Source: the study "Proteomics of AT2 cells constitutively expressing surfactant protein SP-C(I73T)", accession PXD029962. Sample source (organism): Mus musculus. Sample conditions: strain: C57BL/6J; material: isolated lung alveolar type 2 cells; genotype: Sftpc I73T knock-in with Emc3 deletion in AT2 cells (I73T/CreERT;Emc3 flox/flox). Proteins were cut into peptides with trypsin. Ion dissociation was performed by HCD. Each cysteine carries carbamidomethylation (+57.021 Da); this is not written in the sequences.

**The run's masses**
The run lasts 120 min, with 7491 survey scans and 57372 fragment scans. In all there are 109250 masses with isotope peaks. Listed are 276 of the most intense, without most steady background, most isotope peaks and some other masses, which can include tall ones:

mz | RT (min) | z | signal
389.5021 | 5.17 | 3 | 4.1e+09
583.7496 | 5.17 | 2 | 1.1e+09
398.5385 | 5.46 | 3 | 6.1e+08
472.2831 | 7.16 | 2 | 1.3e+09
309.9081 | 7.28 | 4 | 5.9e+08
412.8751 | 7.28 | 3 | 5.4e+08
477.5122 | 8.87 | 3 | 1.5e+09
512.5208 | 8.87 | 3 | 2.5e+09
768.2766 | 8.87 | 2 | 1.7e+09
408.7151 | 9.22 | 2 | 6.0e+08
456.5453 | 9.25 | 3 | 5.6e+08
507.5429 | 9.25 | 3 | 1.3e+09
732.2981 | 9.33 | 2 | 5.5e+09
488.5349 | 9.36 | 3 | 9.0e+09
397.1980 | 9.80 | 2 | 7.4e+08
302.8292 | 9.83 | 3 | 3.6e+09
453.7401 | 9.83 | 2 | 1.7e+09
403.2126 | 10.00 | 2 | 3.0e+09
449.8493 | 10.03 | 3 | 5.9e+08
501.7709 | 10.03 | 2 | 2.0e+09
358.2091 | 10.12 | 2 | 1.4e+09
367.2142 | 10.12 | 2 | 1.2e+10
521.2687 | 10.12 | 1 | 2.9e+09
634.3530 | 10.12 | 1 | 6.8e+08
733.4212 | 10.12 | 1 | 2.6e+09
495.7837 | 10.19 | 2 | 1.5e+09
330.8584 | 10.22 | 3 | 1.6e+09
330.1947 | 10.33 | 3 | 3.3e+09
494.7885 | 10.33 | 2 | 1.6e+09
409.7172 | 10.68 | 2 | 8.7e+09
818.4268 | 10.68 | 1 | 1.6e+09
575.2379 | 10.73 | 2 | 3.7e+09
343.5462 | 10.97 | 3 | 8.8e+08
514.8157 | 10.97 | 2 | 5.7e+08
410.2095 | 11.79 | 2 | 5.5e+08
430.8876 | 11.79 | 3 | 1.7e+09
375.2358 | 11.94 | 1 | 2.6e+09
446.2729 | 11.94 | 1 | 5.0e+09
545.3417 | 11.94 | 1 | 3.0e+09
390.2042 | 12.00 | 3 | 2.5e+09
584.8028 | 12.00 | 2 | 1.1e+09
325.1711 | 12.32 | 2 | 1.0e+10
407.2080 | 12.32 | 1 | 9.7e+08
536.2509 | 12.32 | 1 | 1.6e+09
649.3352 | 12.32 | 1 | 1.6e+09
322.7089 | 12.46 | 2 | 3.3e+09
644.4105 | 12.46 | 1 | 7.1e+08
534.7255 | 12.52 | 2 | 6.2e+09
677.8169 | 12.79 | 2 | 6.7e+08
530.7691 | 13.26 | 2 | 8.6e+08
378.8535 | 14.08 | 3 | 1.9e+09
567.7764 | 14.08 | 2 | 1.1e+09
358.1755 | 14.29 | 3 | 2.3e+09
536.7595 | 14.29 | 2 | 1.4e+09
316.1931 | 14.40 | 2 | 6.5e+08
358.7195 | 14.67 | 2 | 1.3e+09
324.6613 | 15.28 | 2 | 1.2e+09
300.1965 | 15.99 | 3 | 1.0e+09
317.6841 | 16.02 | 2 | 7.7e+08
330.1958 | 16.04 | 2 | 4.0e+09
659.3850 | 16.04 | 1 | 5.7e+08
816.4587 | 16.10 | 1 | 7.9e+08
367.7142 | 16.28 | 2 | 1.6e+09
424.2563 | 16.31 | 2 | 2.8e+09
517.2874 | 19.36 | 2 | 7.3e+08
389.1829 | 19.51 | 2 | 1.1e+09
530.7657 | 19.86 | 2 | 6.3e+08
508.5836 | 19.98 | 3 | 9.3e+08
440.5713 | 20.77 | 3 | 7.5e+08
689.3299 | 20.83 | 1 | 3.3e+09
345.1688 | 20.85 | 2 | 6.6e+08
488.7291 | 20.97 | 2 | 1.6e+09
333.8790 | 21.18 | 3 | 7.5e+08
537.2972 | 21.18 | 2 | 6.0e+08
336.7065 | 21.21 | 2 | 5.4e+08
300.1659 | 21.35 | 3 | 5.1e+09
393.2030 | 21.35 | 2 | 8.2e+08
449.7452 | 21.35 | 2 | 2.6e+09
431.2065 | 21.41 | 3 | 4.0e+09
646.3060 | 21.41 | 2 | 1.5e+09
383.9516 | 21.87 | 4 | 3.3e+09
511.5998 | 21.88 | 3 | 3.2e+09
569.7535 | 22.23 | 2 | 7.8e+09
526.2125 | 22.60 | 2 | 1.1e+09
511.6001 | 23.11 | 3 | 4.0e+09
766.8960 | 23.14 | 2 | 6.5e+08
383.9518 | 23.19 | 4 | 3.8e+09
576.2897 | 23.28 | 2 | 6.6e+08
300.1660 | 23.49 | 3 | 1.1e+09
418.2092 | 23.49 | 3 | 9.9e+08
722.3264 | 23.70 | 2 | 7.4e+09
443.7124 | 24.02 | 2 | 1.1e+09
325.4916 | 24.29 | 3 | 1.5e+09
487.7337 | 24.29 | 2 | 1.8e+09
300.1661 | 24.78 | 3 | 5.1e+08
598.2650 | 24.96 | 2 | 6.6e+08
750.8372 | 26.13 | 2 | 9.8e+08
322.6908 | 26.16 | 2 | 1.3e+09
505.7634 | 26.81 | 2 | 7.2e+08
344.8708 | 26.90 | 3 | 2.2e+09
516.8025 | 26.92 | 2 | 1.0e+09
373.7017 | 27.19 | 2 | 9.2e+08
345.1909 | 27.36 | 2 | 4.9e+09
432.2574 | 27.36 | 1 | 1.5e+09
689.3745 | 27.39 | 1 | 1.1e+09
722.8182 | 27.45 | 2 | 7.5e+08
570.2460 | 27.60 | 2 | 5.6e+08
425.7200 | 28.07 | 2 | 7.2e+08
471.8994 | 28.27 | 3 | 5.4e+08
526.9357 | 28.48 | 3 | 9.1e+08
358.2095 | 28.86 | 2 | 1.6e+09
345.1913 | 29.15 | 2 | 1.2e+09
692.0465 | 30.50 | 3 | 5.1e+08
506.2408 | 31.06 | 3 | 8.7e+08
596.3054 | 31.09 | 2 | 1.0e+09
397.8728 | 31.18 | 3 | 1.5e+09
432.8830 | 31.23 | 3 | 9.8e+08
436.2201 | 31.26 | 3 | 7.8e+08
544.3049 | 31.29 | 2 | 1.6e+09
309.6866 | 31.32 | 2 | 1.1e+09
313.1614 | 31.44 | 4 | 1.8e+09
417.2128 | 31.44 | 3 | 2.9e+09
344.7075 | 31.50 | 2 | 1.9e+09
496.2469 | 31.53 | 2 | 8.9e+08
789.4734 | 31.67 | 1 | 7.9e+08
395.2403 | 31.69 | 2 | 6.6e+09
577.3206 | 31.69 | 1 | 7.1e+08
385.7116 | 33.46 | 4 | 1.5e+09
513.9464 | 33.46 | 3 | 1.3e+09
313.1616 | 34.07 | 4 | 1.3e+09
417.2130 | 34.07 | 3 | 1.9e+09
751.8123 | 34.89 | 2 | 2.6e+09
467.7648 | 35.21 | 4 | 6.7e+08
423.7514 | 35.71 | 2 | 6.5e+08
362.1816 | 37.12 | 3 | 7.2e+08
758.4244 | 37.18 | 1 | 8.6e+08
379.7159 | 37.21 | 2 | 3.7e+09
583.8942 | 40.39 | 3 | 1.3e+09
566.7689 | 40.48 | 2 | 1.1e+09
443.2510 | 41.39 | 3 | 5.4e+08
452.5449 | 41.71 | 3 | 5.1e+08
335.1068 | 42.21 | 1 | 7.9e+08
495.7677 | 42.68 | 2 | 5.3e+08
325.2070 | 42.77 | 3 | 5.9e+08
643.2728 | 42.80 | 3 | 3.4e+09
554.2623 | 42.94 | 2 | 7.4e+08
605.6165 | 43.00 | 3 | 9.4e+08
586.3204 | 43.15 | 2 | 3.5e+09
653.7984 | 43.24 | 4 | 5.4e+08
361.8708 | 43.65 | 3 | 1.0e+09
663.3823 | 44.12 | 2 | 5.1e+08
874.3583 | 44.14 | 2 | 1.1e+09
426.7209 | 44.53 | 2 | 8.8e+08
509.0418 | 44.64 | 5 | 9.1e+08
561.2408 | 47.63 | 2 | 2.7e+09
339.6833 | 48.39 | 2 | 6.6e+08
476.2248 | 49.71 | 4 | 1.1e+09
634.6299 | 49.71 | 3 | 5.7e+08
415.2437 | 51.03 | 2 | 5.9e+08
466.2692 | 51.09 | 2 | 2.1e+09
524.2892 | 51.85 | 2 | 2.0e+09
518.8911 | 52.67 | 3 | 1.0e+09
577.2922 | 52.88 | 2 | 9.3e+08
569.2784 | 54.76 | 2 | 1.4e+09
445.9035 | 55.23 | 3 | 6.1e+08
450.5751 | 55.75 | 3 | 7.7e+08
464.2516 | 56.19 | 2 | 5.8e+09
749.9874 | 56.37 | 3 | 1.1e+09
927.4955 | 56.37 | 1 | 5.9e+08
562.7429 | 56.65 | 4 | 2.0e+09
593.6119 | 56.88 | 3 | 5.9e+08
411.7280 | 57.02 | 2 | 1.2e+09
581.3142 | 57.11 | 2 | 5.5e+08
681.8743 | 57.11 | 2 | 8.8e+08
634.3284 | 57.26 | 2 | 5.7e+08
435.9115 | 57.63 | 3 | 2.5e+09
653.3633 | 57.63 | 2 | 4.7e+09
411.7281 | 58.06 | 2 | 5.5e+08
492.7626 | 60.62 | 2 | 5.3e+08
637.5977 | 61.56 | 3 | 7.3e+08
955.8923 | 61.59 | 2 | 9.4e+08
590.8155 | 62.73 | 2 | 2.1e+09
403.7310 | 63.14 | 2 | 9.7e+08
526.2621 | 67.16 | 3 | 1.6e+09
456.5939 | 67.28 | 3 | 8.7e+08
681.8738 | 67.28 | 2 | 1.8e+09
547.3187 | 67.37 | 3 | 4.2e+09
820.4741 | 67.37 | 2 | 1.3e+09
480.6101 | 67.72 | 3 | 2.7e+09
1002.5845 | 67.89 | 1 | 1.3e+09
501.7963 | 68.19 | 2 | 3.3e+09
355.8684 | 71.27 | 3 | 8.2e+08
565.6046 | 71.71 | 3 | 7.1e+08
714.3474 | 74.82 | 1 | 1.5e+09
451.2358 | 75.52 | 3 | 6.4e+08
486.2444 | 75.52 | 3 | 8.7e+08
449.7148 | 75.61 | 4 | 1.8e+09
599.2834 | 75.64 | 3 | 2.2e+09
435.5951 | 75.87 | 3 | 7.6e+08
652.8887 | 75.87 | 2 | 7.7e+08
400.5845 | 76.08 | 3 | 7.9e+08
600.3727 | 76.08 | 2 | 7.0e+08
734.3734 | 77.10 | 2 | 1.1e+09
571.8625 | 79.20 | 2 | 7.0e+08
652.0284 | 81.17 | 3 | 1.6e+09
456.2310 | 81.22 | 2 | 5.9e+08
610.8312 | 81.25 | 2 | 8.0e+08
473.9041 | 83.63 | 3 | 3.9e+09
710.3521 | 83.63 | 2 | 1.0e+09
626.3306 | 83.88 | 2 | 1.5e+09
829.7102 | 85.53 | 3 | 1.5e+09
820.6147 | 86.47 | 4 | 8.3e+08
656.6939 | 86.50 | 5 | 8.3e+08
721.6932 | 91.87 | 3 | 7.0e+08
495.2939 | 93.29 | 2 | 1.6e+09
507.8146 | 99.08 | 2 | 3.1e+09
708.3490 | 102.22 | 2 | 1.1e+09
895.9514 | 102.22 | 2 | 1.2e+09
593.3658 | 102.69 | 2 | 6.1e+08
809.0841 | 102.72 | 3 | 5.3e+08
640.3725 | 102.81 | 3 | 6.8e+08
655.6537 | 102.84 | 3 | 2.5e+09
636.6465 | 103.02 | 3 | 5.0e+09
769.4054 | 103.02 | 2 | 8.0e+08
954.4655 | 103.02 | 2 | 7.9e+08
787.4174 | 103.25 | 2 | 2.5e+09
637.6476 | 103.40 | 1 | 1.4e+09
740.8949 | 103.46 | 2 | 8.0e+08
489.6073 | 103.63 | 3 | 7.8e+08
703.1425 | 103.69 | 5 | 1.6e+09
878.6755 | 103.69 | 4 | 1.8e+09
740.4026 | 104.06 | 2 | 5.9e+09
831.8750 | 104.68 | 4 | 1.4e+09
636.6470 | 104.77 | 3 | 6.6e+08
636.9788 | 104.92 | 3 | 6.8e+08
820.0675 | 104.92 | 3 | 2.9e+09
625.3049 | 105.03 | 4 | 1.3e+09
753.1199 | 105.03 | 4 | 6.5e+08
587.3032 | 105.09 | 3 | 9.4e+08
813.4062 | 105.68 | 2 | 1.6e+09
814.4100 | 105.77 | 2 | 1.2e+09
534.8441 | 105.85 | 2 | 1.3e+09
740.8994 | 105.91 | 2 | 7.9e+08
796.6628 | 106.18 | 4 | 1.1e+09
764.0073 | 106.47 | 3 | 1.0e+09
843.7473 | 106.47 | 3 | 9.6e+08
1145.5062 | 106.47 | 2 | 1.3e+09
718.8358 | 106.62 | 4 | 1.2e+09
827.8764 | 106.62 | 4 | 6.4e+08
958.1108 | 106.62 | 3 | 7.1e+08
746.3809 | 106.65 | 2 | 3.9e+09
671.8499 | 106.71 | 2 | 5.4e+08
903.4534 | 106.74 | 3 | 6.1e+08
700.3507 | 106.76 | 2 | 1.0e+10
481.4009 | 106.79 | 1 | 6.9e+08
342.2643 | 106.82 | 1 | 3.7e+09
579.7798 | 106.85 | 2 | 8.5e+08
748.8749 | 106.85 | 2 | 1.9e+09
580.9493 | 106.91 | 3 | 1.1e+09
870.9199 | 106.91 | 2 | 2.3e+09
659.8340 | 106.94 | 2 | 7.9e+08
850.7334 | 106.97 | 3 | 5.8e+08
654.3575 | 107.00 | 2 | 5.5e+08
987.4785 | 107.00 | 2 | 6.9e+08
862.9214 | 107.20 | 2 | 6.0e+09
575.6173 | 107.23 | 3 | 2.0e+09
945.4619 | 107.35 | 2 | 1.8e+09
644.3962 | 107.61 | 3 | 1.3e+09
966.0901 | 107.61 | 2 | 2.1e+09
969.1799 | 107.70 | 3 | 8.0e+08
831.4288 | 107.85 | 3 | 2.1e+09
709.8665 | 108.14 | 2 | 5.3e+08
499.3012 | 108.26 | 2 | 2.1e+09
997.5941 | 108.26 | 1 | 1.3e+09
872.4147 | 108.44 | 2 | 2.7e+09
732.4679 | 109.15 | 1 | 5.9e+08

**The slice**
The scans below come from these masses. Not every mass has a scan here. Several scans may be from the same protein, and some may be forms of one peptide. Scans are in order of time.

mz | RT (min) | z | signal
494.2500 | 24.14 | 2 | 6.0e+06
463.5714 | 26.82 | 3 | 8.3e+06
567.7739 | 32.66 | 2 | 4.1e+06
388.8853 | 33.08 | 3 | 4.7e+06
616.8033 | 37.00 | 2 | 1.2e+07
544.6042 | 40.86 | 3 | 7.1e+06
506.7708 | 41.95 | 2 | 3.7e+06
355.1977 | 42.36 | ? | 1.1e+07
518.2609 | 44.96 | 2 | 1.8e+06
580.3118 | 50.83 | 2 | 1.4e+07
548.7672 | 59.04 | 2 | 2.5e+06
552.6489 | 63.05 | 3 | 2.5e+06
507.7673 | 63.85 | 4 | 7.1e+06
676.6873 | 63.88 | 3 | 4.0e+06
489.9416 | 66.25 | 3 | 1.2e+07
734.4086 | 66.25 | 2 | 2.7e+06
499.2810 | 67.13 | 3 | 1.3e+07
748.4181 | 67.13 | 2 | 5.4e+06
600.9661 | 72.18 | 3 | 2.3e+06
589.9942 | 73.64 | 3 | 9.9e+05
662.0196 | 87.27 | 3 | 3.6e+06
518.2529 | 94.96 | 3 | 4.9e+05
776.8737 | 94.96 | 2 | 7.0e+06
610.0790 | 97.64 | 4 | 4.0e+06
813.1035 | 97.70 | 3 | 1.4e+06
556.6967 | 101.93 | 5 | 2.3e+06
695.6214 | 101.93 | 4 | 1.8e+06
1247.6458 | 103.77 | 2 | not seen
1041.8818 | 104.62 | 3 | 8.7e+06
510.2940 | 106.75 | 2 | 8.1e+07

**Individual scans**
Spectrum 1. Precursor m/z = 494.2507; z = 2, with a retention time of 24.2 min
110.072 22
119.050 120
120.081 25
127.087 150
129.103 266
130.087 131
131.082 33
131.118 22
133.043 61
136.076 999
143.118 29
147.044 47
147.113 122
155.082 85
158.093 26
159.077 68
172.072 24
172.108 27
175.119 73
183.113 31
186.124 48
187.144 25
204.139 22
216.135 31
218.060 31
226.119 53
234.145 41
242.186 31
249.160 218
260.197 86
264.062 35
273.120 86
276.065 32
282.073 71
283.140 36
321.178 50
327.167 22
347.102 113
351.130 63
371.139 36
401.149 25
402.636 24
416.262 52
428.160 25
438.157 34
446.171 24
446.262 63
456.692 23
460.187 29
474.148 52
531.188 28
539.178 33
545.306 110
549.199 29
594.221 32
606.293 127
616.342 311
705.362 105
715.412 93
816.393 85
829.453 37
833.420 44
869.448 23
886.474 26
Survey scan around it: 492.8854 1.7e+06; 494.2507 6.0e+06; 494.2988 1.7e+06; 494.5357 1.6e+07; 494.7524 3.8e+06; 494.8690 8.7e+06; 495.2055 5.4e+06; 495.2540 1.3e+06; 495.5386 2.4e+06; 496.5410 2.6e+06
What it could be: {"GPQVCGELK": 0.99}
Ions assigned: 129.103: y1-H2O, 127.087: a2, 130.087: y1-NH3, 606.293: y5, 147.113: y1, 347.102: CGE internal, 705.362: y6, 260.197: y2, 816.393: y7-NH3, 155.082: b2, 446.262: y4, 133.043: imm(C(cam)), 833.420: y7, 283.140: b3, 242.186: y2-H2O, 460.187: CGEL internal, 446.171: VCGE internal

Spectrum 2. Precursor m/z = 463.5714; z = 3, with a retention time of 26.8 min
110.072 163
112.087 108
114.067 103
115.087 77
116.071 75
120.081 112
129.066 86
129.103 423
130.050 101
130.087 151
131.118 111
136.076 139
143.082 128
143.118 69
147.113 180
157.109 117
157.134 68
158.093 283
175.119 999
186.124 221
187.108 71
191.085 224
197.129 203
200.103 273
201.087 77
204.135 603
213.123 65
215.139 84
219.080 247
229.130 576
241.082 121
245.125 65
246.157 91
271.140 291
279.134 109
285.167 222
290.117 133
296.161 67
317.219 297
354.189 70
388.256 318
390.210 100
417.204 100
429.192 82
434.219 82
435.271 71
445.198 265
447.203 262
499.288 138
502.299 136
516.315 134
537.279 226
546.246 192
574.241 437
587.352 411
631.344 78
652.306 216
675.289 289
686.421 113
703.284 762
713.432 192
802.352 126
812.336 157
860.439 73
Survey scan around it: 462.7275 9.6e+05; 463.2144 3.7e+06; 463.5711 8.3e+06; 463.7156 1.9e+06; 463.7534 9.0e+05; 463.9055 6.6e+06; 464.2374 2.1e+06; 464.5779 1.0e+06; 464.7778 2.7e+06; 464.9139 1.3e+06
What it could be: {"RQCEEVAQALGK": 0.99}
Ions assigned: 703.284: b5, 204.135: y2, 574.241: b4, 129.103: y1-H2O, 587.352: y6, 388.256: y4, 317.219: y3, 271.140: AQA internal, 675.289: a5, 445.198: b3, 285.167: b2, 186.124: y2-H2O, 546.246: a4, 147.113: y1, 130.087: y1-NH3, 499.288: y5-NH3, 516.315: y5, 802.352: b6, 686.421: y7, 112.087: imm(R-NH3), 417.204: a3, 187.108: y2-NH3

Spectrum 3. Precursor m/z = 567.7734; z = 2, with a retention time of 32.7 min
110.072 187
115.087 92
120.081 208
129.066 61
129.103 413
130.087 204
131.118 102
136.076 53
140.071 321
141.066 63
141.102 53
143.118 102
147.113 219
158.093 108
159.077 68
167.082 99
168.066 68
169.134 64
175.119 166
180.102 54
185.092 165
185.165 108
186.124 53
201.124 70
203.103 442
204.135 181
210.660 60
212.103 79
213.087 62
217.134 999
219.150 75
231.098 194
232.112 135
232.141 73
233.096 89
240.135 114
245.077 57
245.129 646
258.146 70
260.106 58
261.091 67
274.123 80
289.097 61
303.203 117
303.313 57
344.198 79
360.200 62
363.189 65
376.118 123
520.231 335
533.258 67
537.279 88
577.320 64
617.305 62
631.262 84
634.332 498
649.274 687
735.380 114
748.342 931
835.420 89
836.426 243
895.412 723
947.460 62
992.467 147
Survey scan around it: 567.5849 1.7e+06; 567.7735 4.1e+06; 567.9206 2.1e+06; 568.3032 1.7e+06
What it could be: {"AAPFVECQGR": 0.99}
Ions assigned: 748.342: y6, 895.412: y7, 649.274: y5, 520.231: y4, 120.081: imm(F), 175.119: y1, 992.467: y8, 240.135: b3, 158.093: y1-NH3, 115.087: a2, 631.262: y5-H2O, 344.198: PFV internal, 232.141: y2, 360.200: y3

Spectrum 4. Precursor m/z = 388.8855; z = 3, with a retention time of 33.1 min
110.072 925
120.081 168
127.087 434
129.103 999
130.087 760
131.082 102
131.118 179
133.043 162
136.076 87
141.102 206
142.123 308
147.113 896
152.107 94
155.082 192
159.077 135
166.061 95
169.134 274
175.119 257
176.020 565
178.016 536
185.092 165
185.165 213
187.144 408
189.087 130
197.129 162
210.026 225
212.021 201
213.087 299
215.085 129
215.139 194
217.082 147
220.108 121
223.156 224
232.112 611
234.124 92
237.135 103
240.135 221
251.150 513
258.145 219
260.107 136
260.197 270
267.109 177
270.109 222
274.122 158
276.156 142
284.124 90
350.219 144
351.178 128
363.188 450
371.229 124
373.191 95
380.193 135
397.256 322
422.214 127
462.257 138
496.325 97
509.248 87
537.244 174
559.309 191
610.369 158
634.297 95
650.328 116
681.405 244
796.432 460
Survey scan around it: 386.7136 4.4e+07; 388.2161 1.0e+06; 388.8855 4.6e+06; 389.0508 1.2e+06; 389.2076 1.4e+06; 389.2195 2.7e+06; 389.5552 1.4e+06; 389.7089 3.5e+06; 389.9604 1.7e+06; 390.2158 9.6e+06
What it could be: {"ITGPDANVHLK": 0.99}
Ions assigned: 129.103: y1-H2O, 110.072: imm(H), 147.113: y1, 130.087: y1-NH3, 796.432: y7, 187.144: a2, 397.256: y3, 260.197: y2, 681.405: y6, 270.109: GPD internal, 215.139: b2, 197.129: b2-H2O, 610.369: y5, 350.219: VHL internal, 351.178: NVH internal, 422.214: ANVH internal, 496.325: y4, 634.297: PDANVH internal, 284.124: PDA internal

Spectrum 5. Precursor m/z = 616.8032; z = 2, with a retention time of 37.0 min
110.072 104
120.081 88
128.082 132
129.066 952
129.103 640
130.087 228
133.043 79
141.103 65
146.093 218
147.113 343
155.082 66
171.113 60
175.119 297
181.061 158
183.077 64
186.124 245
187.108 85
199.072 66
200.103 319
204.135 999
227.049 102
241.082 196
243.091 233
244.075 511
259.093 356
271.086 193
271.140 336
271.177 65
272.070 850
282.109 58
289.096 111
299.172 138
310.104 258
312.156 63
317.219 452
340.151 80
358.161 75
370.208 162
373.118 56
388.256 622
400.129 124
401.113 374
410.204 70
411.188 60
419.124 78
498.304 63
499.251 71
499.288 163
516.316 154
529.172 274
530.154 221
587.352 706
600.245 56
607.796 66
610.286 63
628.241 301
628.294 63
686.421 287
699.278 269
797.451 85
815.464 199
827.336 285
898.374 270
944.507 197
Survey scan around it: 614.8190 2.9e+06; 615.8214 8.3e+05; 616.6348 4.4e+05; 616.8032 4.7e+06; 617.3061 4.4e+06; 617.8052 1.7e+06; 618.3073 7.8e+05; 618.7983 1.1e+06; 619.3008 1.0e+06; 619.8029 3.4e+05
Relative to scan 2, this peptide measures about 156.10 Da lighter. The peaks in common include that scan's y1, y2, y3, y4, y5, y6 and y7. Shifted by that mass: that scan's b3 to 289.096 (b2 here).
What it could be: {"QCEEVAQALGK": 0.99}
Ions assigned: 204.135: y2, 272.070: b2-NH3, 587.352: y6, 129.103: y1-H2O, 388.256: y4, 317.219: y3, 401.113: b3-NH3, 259.093: EE internal, 147.113: y1, 271.140: AQA internal, 200.103: AQ internal, 628.241: b5-H2O, 686.421: y7, 827.336: b7-H2O, 529.172: b4-H2O, 898.374: b8-H2O, 699.278: b6-H2O, 186.124: y2-H2O, 130.087: y1-NH3, 530.154: b4-NH3, 815.464: y8, 944.507: y9, 241.082: EE-H2O internal, 271.086: b2-H2O, 499.288: y5-NH3, 370.208: VAQA internal, 516.316: y5, 299.172: VAQ internal, 400.129: b3-H2O, 289.096: b2, 187.108: y2-NH3, 797.451: y8-H2O, 340.151: EEV-H2O internal, 133.043: imm(C(cam)), 419.124: CEE internal, 358.161: EEV internal, 607.796: precursor-H2O²⁺, 171.113: VA internal

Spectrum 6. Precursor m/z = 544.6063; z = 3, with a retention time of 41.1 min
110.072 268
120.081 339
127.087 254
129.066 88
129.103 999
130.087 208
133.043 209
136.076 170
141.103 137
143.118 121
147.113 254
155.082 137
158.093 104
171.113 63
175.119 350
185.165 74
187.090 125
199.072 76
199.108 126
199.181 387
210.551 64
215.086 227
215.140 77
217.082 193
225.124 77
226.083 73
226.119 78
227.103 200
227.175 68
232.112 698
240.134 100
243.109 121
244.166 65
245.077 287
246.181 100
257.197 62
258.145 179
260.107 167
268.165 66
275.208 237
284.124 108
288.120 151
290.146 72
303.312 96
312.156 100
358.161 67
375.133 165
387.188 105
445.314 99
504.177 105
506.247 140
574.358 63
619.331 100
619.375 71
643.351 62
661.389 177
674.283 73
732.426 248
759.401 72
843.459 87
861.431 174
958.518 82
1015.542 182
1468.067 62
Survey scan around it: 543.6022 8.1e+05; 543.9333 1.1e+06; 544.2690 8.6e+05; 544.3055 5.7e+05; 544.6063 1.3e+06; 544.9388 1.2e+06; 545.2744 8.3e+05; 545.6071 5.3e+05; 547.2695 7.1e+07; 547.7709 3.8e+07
What it could be: {"CVDELGPEASEAVKK": 0.99}
Ions assigned: 129.103: y1-H2O, 232.112: a2, 147.113: y1, 732.426: y7, 275.208: y2, 133.043: a1, 130.087: y1-NH3, 1015.542: y10, 661.389: y6, 260.107: b2, 375.133: b3, 288.120: EAS internal, 284.124: GPE internal, 504.177: b4, 387.188: SEAV internal, 445.314: y4, 843.459: y8-H2O, 958.518: y9, 674.283: b6, 358.161: DEL internal, 268.165: LGP internal, 574.358: y5, 257.197: y2-H2O

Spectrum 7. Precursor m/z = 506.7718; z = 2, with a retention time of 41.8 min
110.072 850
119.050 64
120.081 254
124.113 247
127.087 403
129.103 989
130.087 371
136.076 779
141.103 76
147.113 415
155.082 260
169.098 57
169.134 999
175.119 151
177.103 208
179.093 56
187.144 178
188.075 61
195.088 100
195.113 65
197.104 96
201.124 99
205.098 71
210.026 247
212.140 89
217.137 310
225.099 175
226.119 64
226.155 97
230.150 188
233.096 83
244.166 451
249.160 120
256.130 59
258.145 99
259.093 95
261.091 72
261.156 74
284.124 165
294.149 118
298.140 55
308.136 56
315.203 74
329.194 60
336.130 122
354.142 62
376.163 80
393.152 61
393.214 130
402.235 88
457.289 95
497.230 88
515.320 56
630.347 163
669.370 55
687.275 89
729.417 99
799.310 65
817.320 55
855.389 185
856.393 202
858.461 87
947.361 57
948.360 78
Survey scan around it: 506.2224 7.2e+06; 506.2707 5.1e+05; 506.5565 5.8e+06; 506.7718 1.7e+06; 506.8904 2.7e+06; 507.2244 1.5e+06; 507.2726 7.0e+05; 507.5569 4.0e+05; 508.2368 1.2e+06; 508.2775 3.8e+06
What it could be: {"GPEVDISAPK": 0.99}
Ions assigned: 129.103: y1-H2O, 244.166: y2, 147.113: y1, 127.087: a2, 130.087: y1-NH3, 155.082: b2, 284.124: b3, 630.347: y6, 249.160: y5-H2O²⁺, 729.417: y7, 226.155: y2-H2O, 402.235: y4, 858.461: y8, 315.203: y3, 256.130: a3, 515.320: y5

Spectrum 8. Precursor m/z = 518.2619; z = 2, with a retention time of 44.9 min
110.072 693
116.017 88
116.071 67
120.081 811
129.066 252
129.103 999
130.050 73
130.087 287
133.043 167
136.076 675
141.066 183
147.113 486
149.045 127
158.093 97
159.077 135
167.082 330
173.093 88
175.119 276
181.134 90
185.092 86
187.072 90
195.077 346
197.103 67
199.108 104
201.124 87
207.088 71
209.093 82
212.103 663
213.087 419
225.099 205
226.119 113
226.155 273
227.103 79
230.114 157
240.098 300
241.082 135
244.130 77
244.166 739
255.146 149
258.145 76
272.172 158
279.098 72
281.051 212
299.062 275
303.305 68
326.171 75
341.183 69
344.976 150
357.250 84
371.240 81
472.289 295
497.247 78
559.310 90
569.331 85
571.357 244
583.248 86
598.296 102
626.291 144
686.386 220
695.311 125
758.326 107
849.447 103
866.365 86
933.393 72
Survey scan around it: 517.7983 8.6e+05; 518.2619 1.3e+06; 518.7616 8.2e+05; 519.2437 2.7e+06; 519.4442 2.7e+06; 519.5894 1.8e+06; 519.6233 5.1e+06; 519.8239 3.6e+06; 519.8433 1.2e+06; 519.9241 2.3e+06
What it could be: {"GEYDVTVPR": 0.99}
Ions assigned: 136.076: imm(Y), 472.289: y4, 175.119: y1, 571.357: y5, 686.386: y6, 272.172: y2, 255.146: y2-NH3, 159.077: a2, 849.447: y7, 158.093: y1-NH3, 187.072: b2, 371.240: y3

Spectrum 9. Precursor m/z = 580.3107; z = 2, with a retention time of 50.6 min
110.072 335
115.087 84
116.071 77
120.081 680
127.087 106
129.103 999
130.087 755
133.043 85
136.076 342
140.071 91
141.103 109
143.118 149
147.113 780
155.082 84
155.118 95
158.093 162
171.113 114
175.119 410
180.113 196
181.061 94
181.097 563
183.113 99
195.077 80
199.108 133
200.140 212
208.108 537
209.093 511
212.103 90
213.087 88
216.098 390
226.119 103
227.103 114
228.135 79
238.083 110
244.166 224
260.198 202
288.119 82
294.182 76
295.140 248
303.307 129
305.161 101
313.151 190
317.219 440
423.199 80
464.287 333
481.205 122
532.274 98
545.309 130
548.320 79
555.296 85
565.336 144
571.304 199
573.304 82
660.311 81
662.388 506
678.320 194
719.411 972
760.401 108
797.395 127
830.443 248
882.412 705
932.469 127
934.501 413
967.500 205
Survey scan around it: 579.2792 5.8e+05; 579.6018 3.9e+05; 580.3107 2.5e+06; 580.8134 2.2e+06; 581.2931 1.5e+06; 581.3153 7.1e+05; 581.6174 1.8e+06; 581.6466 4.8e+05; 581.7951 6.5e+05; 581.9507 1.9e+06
What it could be: {"QPSQGPTFGIK": 0.99}
Ions assigned: 129.103: y1-H2O, 719.411: y7, 147.113: y1, 130.087: y1-NH3, 882.412: b9-H2O, 120.081: imm(F), 181.097: PT-H2O internal, 208.108: b2-H2O, 209.093: b2-NH3, 662.388: y6, 317.219: y3, 934.501: y9, 216.098: SQ internal, 464.287: y4, 830.443: y8-NH3, 295.140: b3-H2O, 260.198: y2, 571.304: precursor-H2O²⁺, 678.320: b7-H2O, 313.151: b3, 143.118: GI-CO internal, 565.336: y5, 199.108: PT internal, 481.205: b5-NH3, 171.113: GI internal, 127.087: GP-CO internal, 226.119: b2, 155.082: GP internal, 423.199: b4-H2O

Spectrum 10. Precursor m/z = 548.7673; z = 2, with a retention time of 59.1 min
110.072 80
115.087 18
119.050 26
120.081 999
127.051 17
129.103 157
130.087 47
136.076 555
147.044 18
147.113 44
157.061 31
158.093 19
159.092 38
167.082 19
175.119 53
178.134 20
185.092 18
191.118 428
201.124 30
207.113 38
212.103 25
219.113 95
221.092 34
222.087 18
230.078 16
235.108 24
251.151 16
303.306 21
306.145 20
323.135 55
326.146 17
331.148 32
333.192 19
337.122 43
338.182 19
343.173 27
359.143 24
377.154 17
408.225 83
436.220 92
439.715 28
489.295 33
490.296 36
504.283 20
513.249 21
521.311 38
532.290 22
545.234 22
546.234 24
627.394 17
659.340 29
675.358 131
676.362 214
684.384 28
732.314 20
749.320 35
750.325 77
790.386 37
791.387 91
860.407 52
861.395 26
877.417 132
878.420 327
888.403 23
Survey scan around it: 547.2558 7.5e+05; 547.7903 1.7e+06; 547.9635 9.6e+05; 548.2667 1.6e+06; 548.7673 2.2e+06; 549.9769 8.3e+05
What it could be: {"AFSQQSCLR": 0.95}
Ions assigned: 120.081: imm(F), 191.118: a2, 878.420: y7, 219.113: b2, 791.387: y6, 175.119: y1, 860.407: y7-H2O, 207.113: FS-CO internal, 439.715: y7²⁺, 861.395: y7-NH3, 235.108: FS internal, 545.234: b5-NH3, 513.249: y8²⁺, 306.145: b3, 158.093: y1-NH3

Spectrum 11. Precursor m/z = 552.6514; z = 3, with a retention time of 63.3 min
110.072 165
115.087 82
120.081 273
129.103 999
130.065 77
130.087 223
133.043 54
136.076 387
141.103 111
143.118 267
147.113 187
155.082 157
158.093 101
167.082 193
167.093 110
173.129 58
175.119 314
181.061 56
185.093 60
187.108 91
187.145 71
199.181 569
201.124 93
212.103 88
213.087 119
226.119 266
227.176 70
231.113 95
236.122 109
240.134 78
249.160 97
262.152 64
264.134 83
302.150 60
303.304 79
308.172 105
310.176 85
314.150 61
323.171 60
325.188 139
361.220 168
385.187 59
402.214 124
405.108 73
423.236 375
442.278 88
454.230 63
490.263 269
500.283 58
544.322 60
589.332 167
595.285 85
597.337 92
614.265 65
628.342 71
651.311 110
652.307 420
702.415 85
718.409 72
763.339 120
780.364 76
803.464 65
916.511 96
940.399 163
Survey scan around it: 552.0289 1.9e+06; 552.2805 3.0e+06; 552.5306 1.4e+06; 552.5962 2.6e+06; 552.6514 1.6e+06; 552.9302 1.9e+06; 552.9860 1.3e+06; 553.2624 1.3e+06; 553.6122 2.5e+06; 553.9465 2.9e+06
What it could be: no peptide assigned

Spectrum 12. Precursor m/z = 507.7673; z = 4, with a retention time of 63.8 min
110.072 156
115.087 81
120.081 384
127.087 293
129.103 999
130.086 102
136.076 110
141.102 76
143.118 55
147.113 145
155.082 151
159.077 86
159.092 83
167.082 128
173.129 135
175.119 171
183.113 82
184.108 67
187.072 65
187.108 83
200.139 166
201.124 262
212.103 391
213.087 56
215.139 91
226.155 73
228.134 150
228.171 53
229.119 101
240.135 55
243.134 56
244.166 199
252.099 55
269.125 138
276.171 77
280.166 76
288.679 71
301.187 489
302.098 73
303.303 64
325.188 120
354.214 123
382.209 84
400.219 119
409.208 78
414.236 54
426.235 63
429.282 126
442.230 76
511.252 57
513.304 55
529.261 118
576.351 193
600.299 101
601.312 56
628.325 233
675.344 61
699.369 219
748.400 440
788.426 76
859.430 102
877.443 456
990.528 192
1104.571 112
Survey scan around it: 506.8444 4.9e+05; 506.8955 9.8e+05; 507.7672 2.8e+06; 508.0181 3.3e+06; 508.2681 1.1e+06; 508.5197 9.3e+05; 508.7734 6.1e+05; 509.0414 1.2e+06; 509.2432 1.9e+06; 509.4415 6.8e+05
What it could be: {"VKGDLDAAGPNLEGDFKGPK": 0.99}
Ions assigned: 129.103: y1-H2O, 301.187: y3, 877.443: y8, 748.400: y7, 212.103: PN internal, 120.081: imm(F), 127.087: GP-CO internal, 201.124: DL-CO internal, 628.325: b6, 699.369: b7, 244.166: y2, 576.351: y5, 990.528: y9, 200.139: NL-CO internal, 155.082: GP internal, 228.134: NL internal, 147.113: y1, 269.125: GPN internal, 429.282: y4, 325.188: PNL internal, 400.219: b4, 1104.571: y10, 130.086: y1-NH3, 859.430: y8-H2O, 229.119: DL internal, 215.139: LE-CO internal, 159.077: DA-CO internal, 382.209: b4-H2O, 276.171: FK internal, 280.166: y5-NH3²⁺, 226.155: y2-H2O, 302.098: EGD internal, 288.679: y5²⁺, 184.108: PN-CO internal, 187.072: DA internal, 511.252: b11-NH3²⁺, 601.312: y11²⁺, 243.134: LE internal, 513.304: b5, 414.236: KGDL internal, 228.171: b2

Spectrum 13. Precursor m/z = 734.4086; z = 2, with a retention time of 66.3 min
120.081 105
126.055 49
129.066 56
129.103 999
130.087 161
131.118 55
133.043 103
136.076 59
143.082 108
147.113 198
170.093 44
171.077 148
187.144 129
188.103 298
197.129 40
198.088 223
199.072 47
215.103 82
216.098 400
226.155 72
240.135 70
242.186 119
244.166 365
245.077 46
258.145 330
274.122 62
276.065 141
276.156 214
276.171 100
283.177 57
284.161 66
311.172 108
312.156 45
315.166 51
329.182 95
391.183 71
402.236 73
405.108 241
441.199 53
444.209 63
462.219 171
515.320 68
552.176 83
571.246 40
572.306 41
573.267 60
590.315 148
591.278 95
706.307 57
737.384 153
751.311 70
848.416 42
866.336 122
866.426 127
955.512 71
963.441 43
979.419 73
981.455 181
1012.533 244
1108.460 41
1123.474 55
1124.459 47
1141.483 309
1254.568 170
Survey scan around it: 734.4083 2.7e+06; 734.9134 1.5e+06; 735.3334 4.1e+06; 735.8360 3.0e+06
Relative to scan 7, this peptide measures about 455.27 Da heavier. The peaks in common include scan 7's y1, y2, y4 and y5.
What it could be: {"VDLKGPEVDISAPK": 0.99}
Ions assigned: 129.103: y1-H2O, 244.166: y2, 1012.533: y10, 147.113: y1, 130.087: y1-NH3, 215.103: b2, 402.236: y4, 226.155: y2-H2O, 955.512: y9, 515.320: y5

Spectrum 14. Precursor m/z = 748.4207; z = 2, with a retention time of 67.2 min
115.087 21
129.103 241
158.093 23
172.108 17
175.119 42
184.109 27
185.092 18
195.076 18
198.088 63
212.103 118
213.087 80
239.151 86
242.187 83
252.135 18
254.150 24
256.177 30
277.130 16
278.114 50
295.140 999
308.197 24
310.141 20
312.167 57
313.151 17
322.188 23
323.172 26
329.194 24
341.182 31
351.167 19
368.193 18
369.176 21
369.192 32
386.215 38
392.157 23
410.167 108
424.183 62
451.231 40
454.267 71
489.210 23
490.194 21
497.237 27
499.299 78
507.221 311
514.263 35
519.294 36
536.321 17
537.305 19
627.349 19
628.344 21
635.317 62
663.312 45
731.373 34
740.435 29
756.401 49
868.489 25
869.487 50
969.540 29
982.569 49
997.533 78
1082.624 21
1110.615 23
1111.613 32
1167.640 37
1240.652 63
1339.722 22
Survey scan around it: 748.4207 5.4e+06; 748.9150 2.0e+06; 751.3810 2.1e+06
What it could be: {"VREELIQELGPGR": 0.99}
Ions assigned: 212.103: GPG internal, 239.151: b2-NH3, 499.299: y5, 997.533: b8, 1240.652: y11, 312.167: y3-NH3, 869.487: y8, 756.401: y7, 982.569: y9, 175.119: y1, 386.215: y4, 1167.640: b10, 514.263: b4, 1111.613: y10, 369.192: y4-NH3, 256.177: b2, 969.540: a8, 740.435: b6, 497.237: b4-NH3, 868.489: b7, 329.194: y3, 158.093: y1-NH3, 1110.615: b9, 628.344: y6, 1082.624: a9, 627.349: b5, 368.193: b3-NH3

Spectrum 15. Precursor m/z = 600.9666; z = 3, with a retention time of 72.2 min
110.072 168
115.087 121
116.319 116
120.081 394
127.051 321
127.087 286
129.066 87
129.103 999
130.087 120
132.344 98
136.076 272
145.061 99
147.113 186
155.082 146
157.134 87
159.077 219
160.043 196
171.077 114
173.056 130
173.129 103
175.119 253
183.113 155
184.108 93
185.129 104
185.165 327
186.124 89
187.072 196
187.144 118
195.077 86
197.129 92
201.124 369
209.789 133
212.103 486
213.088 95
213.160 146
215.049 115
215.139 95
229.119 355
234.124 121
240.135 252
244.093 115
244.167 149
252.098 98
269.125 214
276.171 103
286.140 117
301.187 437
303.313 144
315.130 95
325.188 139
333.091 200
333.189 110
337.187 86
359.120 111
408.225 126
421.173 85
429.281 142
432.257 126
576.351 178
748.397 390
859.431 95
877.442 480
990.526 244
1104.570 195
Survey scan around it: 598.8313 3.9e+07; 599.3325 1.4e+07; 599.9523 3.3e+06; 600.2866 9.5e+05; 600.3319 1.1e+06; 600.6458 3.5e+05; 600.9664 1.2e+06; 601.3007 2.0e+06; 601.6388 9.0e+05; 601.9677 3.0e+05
Relative to scan 12, this peptide measures about 227.16 Da lighter. The peaks in common include scan 12's y2, y3, y4, y5, y7, y8, y9 and y10. Shifted by that mass: scan 12's b4 to 173.056 (b2 here), b5 to 286.140 (b3 here).
What it could be: {"GDLDAAGPNLEGDFKGPK": 0.99}
Ions assigned: 129.103: y1-H2O, 877.442: y8, 301.187: y3, 120.081: imm(F), 748.397: y7, 990.526: y9, 269.125: GPN internal, 1104.570: y10, 147.113: y1, 576.351: y5, 244.167: y2, 429.281: y4, 325.188: PNL internal, 173.056: b2, 130.087: y1-NH3, 286.140: b3, 145.061: a2, 859.431: y8-H2O, 315.130: DAAG internal, 337.187: y6-H2O²⁺

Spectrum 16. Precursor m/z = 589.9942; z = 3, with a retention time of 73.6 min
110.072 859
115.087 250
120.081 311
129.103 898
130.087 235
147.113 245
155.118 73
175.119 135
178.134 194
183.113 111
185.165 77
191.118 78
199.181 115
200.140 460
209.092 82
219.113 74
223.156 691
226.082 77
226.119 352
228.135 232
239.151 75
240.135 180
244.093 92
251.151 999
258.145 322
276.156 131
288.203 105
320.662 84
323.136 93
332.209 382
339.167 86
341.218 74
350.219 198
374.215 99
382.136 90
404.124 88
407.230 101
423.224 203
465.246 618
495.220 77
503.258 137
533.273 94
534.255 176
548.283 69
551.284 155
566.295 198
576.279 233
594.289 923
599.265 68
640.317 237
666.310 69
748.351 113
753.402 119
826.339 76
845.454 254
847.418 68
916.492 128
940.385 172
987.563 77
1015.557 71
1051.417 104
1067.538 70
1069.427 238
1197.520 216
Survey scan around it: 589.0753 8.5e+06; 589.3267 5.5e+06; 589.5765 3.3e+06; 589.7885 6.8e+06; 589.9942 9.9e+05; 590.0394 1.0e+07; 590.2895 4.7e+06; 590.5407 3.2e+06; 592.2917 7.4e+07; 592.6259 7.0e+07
What it could be: {"VRLPYTDAVLHEAQR": 0.90}
Ions assigned: 110.072: imm(H), 845.454: b7, 640.317: y5, 503.258: y4, 175.119: y1, 916.492: b8, 753.402: y6, 374.215: y3, 320.662: y5²⁺, 987.563: a9, 239.151: b2-NH3, 1015.557: b9

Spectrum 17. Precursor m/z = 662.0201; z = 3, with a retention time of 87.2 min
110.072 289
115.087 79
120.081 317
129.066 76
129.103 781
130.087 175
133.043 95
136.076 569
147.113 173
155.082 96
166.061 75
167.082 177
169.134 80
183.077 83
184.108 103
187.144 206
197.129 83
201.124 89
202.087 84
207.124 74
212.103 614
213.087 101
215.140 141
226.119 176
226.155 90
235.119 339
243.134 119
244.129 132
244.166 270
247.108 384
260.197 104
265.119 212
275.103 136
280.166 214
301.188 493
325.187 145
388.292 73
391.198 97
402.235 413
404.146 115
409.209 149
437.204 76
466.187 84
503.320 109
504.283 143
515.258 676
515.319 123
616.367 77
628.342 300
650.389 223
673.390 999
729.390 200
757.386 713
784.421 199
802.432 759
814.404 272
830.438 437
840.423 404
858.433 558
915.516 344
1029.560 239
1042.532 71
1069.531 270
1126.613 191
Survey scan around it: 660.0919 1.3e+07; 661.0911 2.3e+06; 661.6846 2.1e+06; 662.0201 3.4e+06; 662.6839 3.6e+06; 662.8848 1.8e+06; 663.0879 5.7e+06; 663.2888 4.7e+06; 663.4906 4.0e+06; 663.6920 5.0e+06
What it could be: {"GSRVDIETPNLEGTLTGPK": 0.99}
Ions assigned: 673.390: y7, 129.103: y1-H2O, 802.432: y8, 757.386: b7, 515.258: b5, 212.103: PN internal, 858.433: b8, 301.188: y3, 830.438: a8, 402.235: y4, 840.423: b8-H2O, 915.516: y9, 628.342: b6, 244.166: y2, 1069.531: b10, 1029.560: y10, 187.144: TL-CO internal, 729.390: a7, 784.421: y8-H2O, 1126.613: y11, 130.087: y1-NH3, 147.113: y1, 325.187: PNL internal, 215.140: TL internal, 515.319: y5, 243.134: IE internal, 184.108: PN-CO internal, 155.082: GP internal, 226.155: y2-H2O, 197.129: TL-H2O internal, 616.367: y6

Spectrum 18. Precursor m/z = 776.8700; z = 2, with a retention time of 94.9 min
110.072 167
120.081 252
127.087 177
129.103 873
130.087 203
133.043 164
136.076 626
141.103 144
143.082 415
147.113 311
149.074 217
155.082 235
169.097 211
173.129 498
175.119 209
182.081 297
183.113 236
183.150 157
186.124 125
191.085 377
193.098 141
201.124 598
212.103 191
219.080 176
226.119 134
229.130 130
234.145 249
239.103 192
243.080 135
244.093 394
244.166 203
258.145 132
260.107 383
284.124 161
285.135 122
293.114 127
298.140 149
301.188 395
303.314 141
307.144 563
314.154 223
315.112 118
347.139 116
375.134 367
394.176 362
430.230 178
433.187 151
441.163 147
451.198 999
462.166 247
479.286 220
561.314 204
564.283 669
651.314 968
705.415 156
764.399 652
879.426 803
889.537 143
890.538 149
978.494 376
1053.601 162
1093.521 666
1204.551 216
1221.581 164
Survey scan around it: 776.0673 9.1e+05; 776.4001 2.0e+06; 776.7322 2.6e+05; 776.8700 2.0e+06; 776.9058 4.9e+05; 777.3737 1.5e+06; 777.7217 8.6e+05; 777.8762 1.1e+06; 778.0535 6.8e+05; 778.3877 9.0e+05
What it could be: {"ISMQDVDLSLGSCK": 0.99}
Ions assigned: 451.198: y4, 651.314: y6, 129.103: y1-H2O, 879.426: y8, 564.283: y5, 1093.521: y10, 764.399: y7, 201.124: b2, 307.144: y2, 173.129: a2, 244.093: QD internal, 260.107: MQ internal, 191.085: SM-CO internal, 978.494: y9, 375.134: MQD internal, 394.176: y3, 147.113: y1, 462.166: SMQD internal, 183.113: b2-H2O, 314.154: b3-H2O, 1204.551: y11-NH3, 130.087: y1-NH3, 219.080: SM internal, 1221.581: y11, 133.043: imm(C(cam)), 433.187: y4-H2O, 258.145: SLG internal, 347.139: SMQ internal

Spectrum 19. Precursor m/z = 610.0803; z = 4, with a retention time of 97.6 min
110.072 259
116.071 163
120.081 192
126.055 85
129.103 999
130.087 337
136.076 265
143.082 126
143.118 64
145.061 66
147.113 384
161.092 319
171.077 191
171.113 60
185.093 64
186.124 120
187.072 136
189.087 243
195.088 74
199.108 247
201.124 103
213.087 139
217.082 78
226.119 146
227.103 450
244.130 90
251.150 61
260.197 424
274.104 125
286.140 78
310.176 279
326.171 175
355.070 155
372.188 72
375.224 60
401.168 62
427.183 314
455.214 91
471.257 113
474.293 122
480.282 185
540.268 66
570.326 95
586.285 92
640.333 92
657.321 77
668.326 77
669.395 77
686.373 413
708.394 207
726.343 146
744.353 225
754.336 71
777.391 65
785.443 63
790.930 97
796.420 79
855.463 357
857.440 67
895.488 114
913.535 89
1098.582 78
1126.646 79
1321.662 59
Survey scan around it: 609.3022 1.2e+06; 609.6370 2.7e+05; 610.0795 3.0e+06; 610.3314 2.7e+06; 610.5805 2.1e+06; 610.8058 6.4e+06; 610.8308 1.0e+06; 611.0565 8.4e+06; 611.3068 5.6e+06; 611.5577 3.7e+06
What it could be: {"GKADVDASLPEVEGGVKVPDVDIK": 0.99}
Ions assigned: 129.103: y1-H2O, 260.197: y2, 686.373: y6, 147.113: y1, 130.087: y1-NH3, 427.183: PDVD internal, 744.353: b8, 326.171: PEV internal, 726.343: b8-H2O, 274.104: DAS internal, 474.293: y4, 186.124: b2, 471.257: b5, 790.930: y15²⁺, 586.285: b6, 455.214: PEVE internal, 913.535: y8, 1126.646: y11, 286.140: ADV internal, 657.321: b7, 372.188: b4, 857.440: b9, 540.268: PDVDI internal, 785.443: y7, 401.168: ADVD internal, 375.224: y3

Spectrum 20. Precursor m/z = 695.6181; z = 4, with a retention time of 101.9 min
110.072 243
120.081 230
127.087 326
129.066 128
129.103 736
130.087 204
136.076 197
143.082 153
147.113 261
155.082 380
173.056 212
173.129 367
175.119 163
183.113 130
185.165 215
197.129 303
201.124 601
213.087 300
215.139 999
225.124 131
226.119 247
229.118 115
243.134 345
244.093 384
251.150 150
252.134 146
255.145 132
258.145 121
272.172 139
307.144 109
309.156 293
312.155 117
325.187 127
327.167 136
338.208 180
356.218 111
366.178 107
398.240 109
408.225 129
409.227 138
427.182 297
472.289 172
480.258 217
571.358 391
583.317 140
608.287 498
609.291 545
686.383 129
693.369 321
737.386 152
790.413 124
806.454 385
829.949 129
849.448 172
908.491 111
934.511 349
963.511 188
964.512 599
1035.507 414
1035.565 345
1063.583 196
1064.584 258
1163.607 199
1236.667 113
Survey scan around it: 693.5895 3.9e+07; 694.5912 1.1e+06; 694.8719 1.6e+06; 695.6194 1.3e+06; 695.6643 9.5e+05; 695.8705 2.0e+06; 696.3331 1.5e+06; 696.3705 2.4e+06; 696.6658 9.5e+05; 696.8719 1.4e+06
Relative to scan 8, the neutral mass is about 1743.93 Da heavier. The peaks in common include that scan's y1, y2, y4, y5, y6 and y7.
What it could be: {"ISMPDVDLHLKGPNVKGEYDVTVPR": 0.90}
Ions assigned: 201.124: b2, 1035.507: y9, 571.358: y5, 173.129: a2, 693.369: b13-H2O²⁺, 427.182: PDVD internal, 110.072: imm(H), 1163.607: y10, 136.076: imm(Y), 472.289: y4, 849.448: y7, 175.119: y1, 737.386: y13²⁺, 272.172: y2, 255.145: y2-NH3, 183.113: b2-H2O, 686.383: y6, 829.949: y15²⁺, 312.155: PDV internal, 366.178: DLH internal
Looks chimeric with: DGALTQLNVAFSR [z=2] - 173.056: b2, 244.093: b3, 480.258: y4, 806.454: y7, 934.511: y8, 1035.565: y9

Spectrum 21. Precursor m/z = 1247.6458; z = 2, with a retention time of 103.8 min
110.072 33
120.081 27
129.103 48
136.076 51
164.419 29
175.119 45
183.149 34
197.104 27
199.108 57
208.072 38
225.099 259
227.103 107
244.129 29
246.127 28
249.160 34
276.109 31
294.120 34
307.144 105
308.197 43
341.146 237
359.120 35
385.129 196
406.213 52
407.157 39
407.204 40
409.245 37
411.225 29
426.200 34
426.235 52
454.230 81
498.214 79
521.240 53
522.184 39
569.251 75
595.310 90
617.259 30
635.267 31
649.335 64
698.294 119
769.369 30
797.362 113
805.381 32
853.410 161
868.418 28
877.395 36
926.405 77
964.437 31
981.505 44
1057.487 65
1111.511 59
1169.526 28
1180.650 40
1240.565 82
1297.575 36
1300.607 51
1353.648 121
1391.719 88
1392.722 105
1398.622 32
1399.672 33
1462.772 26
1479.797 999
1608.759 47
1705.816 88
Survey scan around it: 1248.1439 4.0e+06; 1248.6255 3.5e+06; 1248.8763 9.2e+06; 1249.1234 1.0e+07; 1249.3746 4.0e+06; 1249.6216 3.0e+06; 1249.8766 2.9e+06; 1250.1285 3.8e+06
What it could be: {"IYGADDIELLPEAQNKAEIYTK": 0.60}
Ions assigned: 1392.722: y12 13C, 1391.719: y12, 136.076: imm(Y), 129.103: y1-H2O, 877.395: b8, 249.160: a2, 635.267: b6, 617.259: b6-H2O, 411.225: y3

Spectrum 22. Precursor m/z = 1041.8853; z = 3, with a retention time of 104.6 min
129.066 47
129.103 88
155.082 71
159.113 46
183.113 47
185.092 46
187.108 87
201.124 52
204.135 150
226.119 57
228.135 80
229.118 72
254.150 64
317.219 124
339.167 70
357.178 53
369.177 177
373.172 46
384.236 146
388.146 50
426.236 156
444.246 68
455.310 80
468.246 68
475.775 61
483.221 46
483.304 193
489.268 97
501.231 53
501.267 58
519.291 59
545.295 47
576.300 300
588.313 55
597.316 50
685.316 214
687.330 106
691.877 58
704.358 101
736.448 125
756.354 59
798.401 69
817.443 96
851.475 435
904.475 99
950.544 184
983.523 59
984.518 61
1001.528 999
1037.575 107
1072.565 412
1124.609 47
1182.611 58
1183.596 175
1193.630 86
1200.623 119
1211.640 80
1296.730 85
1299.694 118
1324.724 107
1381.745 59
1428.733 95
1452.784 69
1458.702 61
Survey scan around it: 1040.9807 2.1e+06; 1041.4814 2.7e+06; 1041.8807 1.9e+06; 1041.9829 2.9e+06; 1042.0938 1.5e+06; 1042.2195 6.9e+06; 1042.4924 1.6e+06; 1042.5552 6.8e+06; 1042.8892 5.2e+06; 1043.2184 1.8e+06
What it could be: {"GGIRVPGVDVSSSLGAGSVEVQAPSLQSGDIGK": 0.99}
Ions assigned: 1001.528: y10, 851.475: b9, 1072.565: y11, 576.300: y6, 483.304: b5, 950.544: b10, 369.177: PGVD internal, 1183.596: y12-NH3, 426.236: PSLQ internal, 204.135: y2, 384.236: b4, 736.448: b8, 317.219: y3, 1200.623: y12, 1299.694: y13, 1037.575: b11, 1324.724: b14, 687.330: y7-NH3, 704.358: y7, 904.475: y9, 489.268: y5, 817.443: y8, 1428.733: y14, 129.103: y1-H2O, 187.108: y2-NH3, 1193.630: b13-H2O, 1296.730: a14, 1211.640: b13, 455.310: a5, 228.135: b3, 229.118: VE internal, 155.082: PG internal, 339.167: EVQ-H2O internal, 1452.784: b16, 468.246: PGVDV internal, 254.150: VPG internal, 475.775: b10²⁺, 983.523: y10-H2O, 1381.745: b15, 519.291: b11²⁺, 501.267: y10²⁺, 1182.611: y12-H2O, 357.178: EVQ internal, 201.124: SL internal, 388.146: QSGD internal, 597.316: b13-H2O²⁺, 129.066: GA internal, 183.113: SL-H2O internal, 1124.609: b12, 185.092: PS internal, 373.172: GSVE internal, 159.113: y3²⁺

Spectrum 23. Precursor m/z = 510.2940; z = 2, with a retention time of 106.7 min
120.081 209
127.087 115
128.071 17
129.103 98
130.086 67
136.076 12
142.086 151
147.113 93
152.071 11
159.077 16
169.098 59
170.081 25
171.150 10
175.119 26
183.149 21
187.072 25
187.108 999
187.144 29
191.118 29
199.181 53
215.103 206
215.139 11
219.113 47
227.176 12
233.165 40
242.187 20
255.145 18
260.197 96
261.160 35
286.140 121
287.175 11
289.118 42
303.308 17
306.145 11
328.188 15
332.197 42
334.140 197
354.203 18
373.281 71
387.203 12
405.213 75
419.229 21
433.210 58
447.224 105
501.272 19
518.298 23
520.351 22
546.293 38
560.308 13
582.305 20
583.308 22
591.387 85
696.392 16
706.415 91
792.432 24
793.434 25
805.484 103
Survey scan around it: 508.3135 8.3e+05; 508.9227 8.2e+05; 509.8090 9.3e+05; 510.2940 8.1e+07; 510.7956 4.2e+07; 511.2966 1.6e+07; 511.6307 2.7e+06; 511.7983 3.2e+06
What it could be: {"DVVDAFLLK": 0.99}
Ions assigned: 187.108: a2, 120.081: imm(F), 215.103: b2, 334.140: DAF internal, 286.140: VDA internal, 447.224: DAFL internal, 805.484: y7, 129.103: y1-H2O, 260.197: y2, 147.113: y1, 706.415: y6, 591.387: y5, 373.281: y3, 130.086: y1-NH3, 433.210: VDAF internal, 199.181: LL-CO internal, 219.113: AF internal, 332.197: AFL internal, 233.165: FL-CO internal, 261.160: FL internal, 191.118: AF-CO internal, 187.072: DA internal, 520.351: y4, 242.187: y2-H2O, 159.077: DA-CO internal, 227.176: LL internal

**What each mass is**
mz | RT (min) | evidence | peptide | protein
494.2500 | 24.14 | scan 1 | GPQVCGELK | Ahnak
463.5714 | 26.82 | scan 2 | RQCEEVAQALGK | Galk1
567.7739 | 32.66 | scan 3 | AAPFVECQGR | Col4a4
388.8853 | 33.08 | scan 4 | ITGPDANVHLK | Ahnak
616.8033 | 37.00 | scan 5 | QCEEVAQALGK | Galk1
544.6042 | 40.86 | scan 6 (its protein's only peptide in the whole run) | CVDELGPEASEAVKK | Scgb3a2 (rests on one peptide)
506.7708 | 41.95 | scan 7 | GPEVDISAPK | Ahnak
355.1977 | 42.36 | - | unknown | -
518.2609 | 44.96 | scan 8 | GEYDVTVPR | Ahnak
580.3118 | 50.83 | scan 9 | QPSQGPTFGIK | Mthfd1
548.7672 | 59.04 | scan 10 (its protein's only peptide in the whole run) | AFSQQSCLR | Zfp977 (rests on one peptide)
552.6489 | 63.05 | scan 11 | unknown | -
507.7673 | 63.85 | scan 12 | VKGDLDAAGPNLEGDFKGPK | Ahnak
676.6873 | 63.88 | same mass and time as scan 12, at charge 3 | VKGDLDAAGPNLEGDFKGPK | Ahnak
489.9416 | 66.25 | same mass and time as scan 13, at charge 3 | VDLKGPEVDISAPK | Ahnak
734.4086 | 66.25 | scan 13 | VDLKGPEVDISAPK | Ahnak
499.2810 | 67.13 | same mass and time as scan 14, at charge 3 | VREELIQELGPGR | Cyp2s1
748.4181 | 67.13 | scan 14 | VREELIQELGPGR | Cyp2s1
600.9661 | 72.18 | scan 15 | GDLDAAGPNLEGDFKGPK | Ahnak
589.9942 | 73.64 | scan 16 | VRLPYTDAVLHEAQR | Cyp2s1
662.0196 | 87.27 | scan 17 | GSRVDIETPNLEGTLTGPK | Ahnak
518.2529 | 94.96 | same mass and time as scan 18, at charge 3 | ISMQDVDLSLGSCK | Ahnak
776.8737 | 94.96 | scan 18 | ISMQDVDLSLGSCK | Ahnak
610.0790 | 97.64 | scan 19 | GKADVDASLPEVEGGVKVPDVDIK | Ahnak
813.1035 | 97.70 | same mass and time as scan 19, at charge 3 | GKADVDASLPEVEGGVKVPDVDIK | Ahnak
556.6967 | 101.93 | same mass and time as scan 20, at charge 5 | ISMPDVDLHLKGPNVKGEYDVTVPR | Ahnak
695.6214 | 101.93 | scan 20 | ISMPDVDLHLKGPNVKGEYDVTVPR | Ahnak
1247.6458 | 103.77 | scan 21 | IYGADDIELLPEAQNKAEIYTK (uncertain) | Mthfd1, if the peptide is right
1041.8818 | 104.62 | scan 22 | GGIRVPGVDVSSSLGAGSVEVQAPSLQSGDIGK | Ahnak
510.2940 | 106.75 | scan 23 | DVVDAFLLK | Cyp2s1

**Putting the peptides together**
- Scans 1, 4, 7, 8, 12, 13, 15, 17, 18, 19, 20 and 22: 12 peptides of AHNAK nucleoprotein (Ahnak, E9Q616). These scans cover residues 273-305, 506-519, 544-562, 817-841, 1460-1483, 3055-3068, 3157-3176, 4694-4704 and 5206-5214 of its 5656 residues.
- Scans 2 and 5: 2 peptides of Galactokinase (Galk1, Q9R0N0). These scans cover residues 241-252 of its 392 residues.
- Scans 14, 16 and 23: 3 peptides of Cytochrome P450 2S1 (Cyp2s1, Q9DBX6). These scans cover residues 268-276, 329-341 and 349-363 of its 501 residues.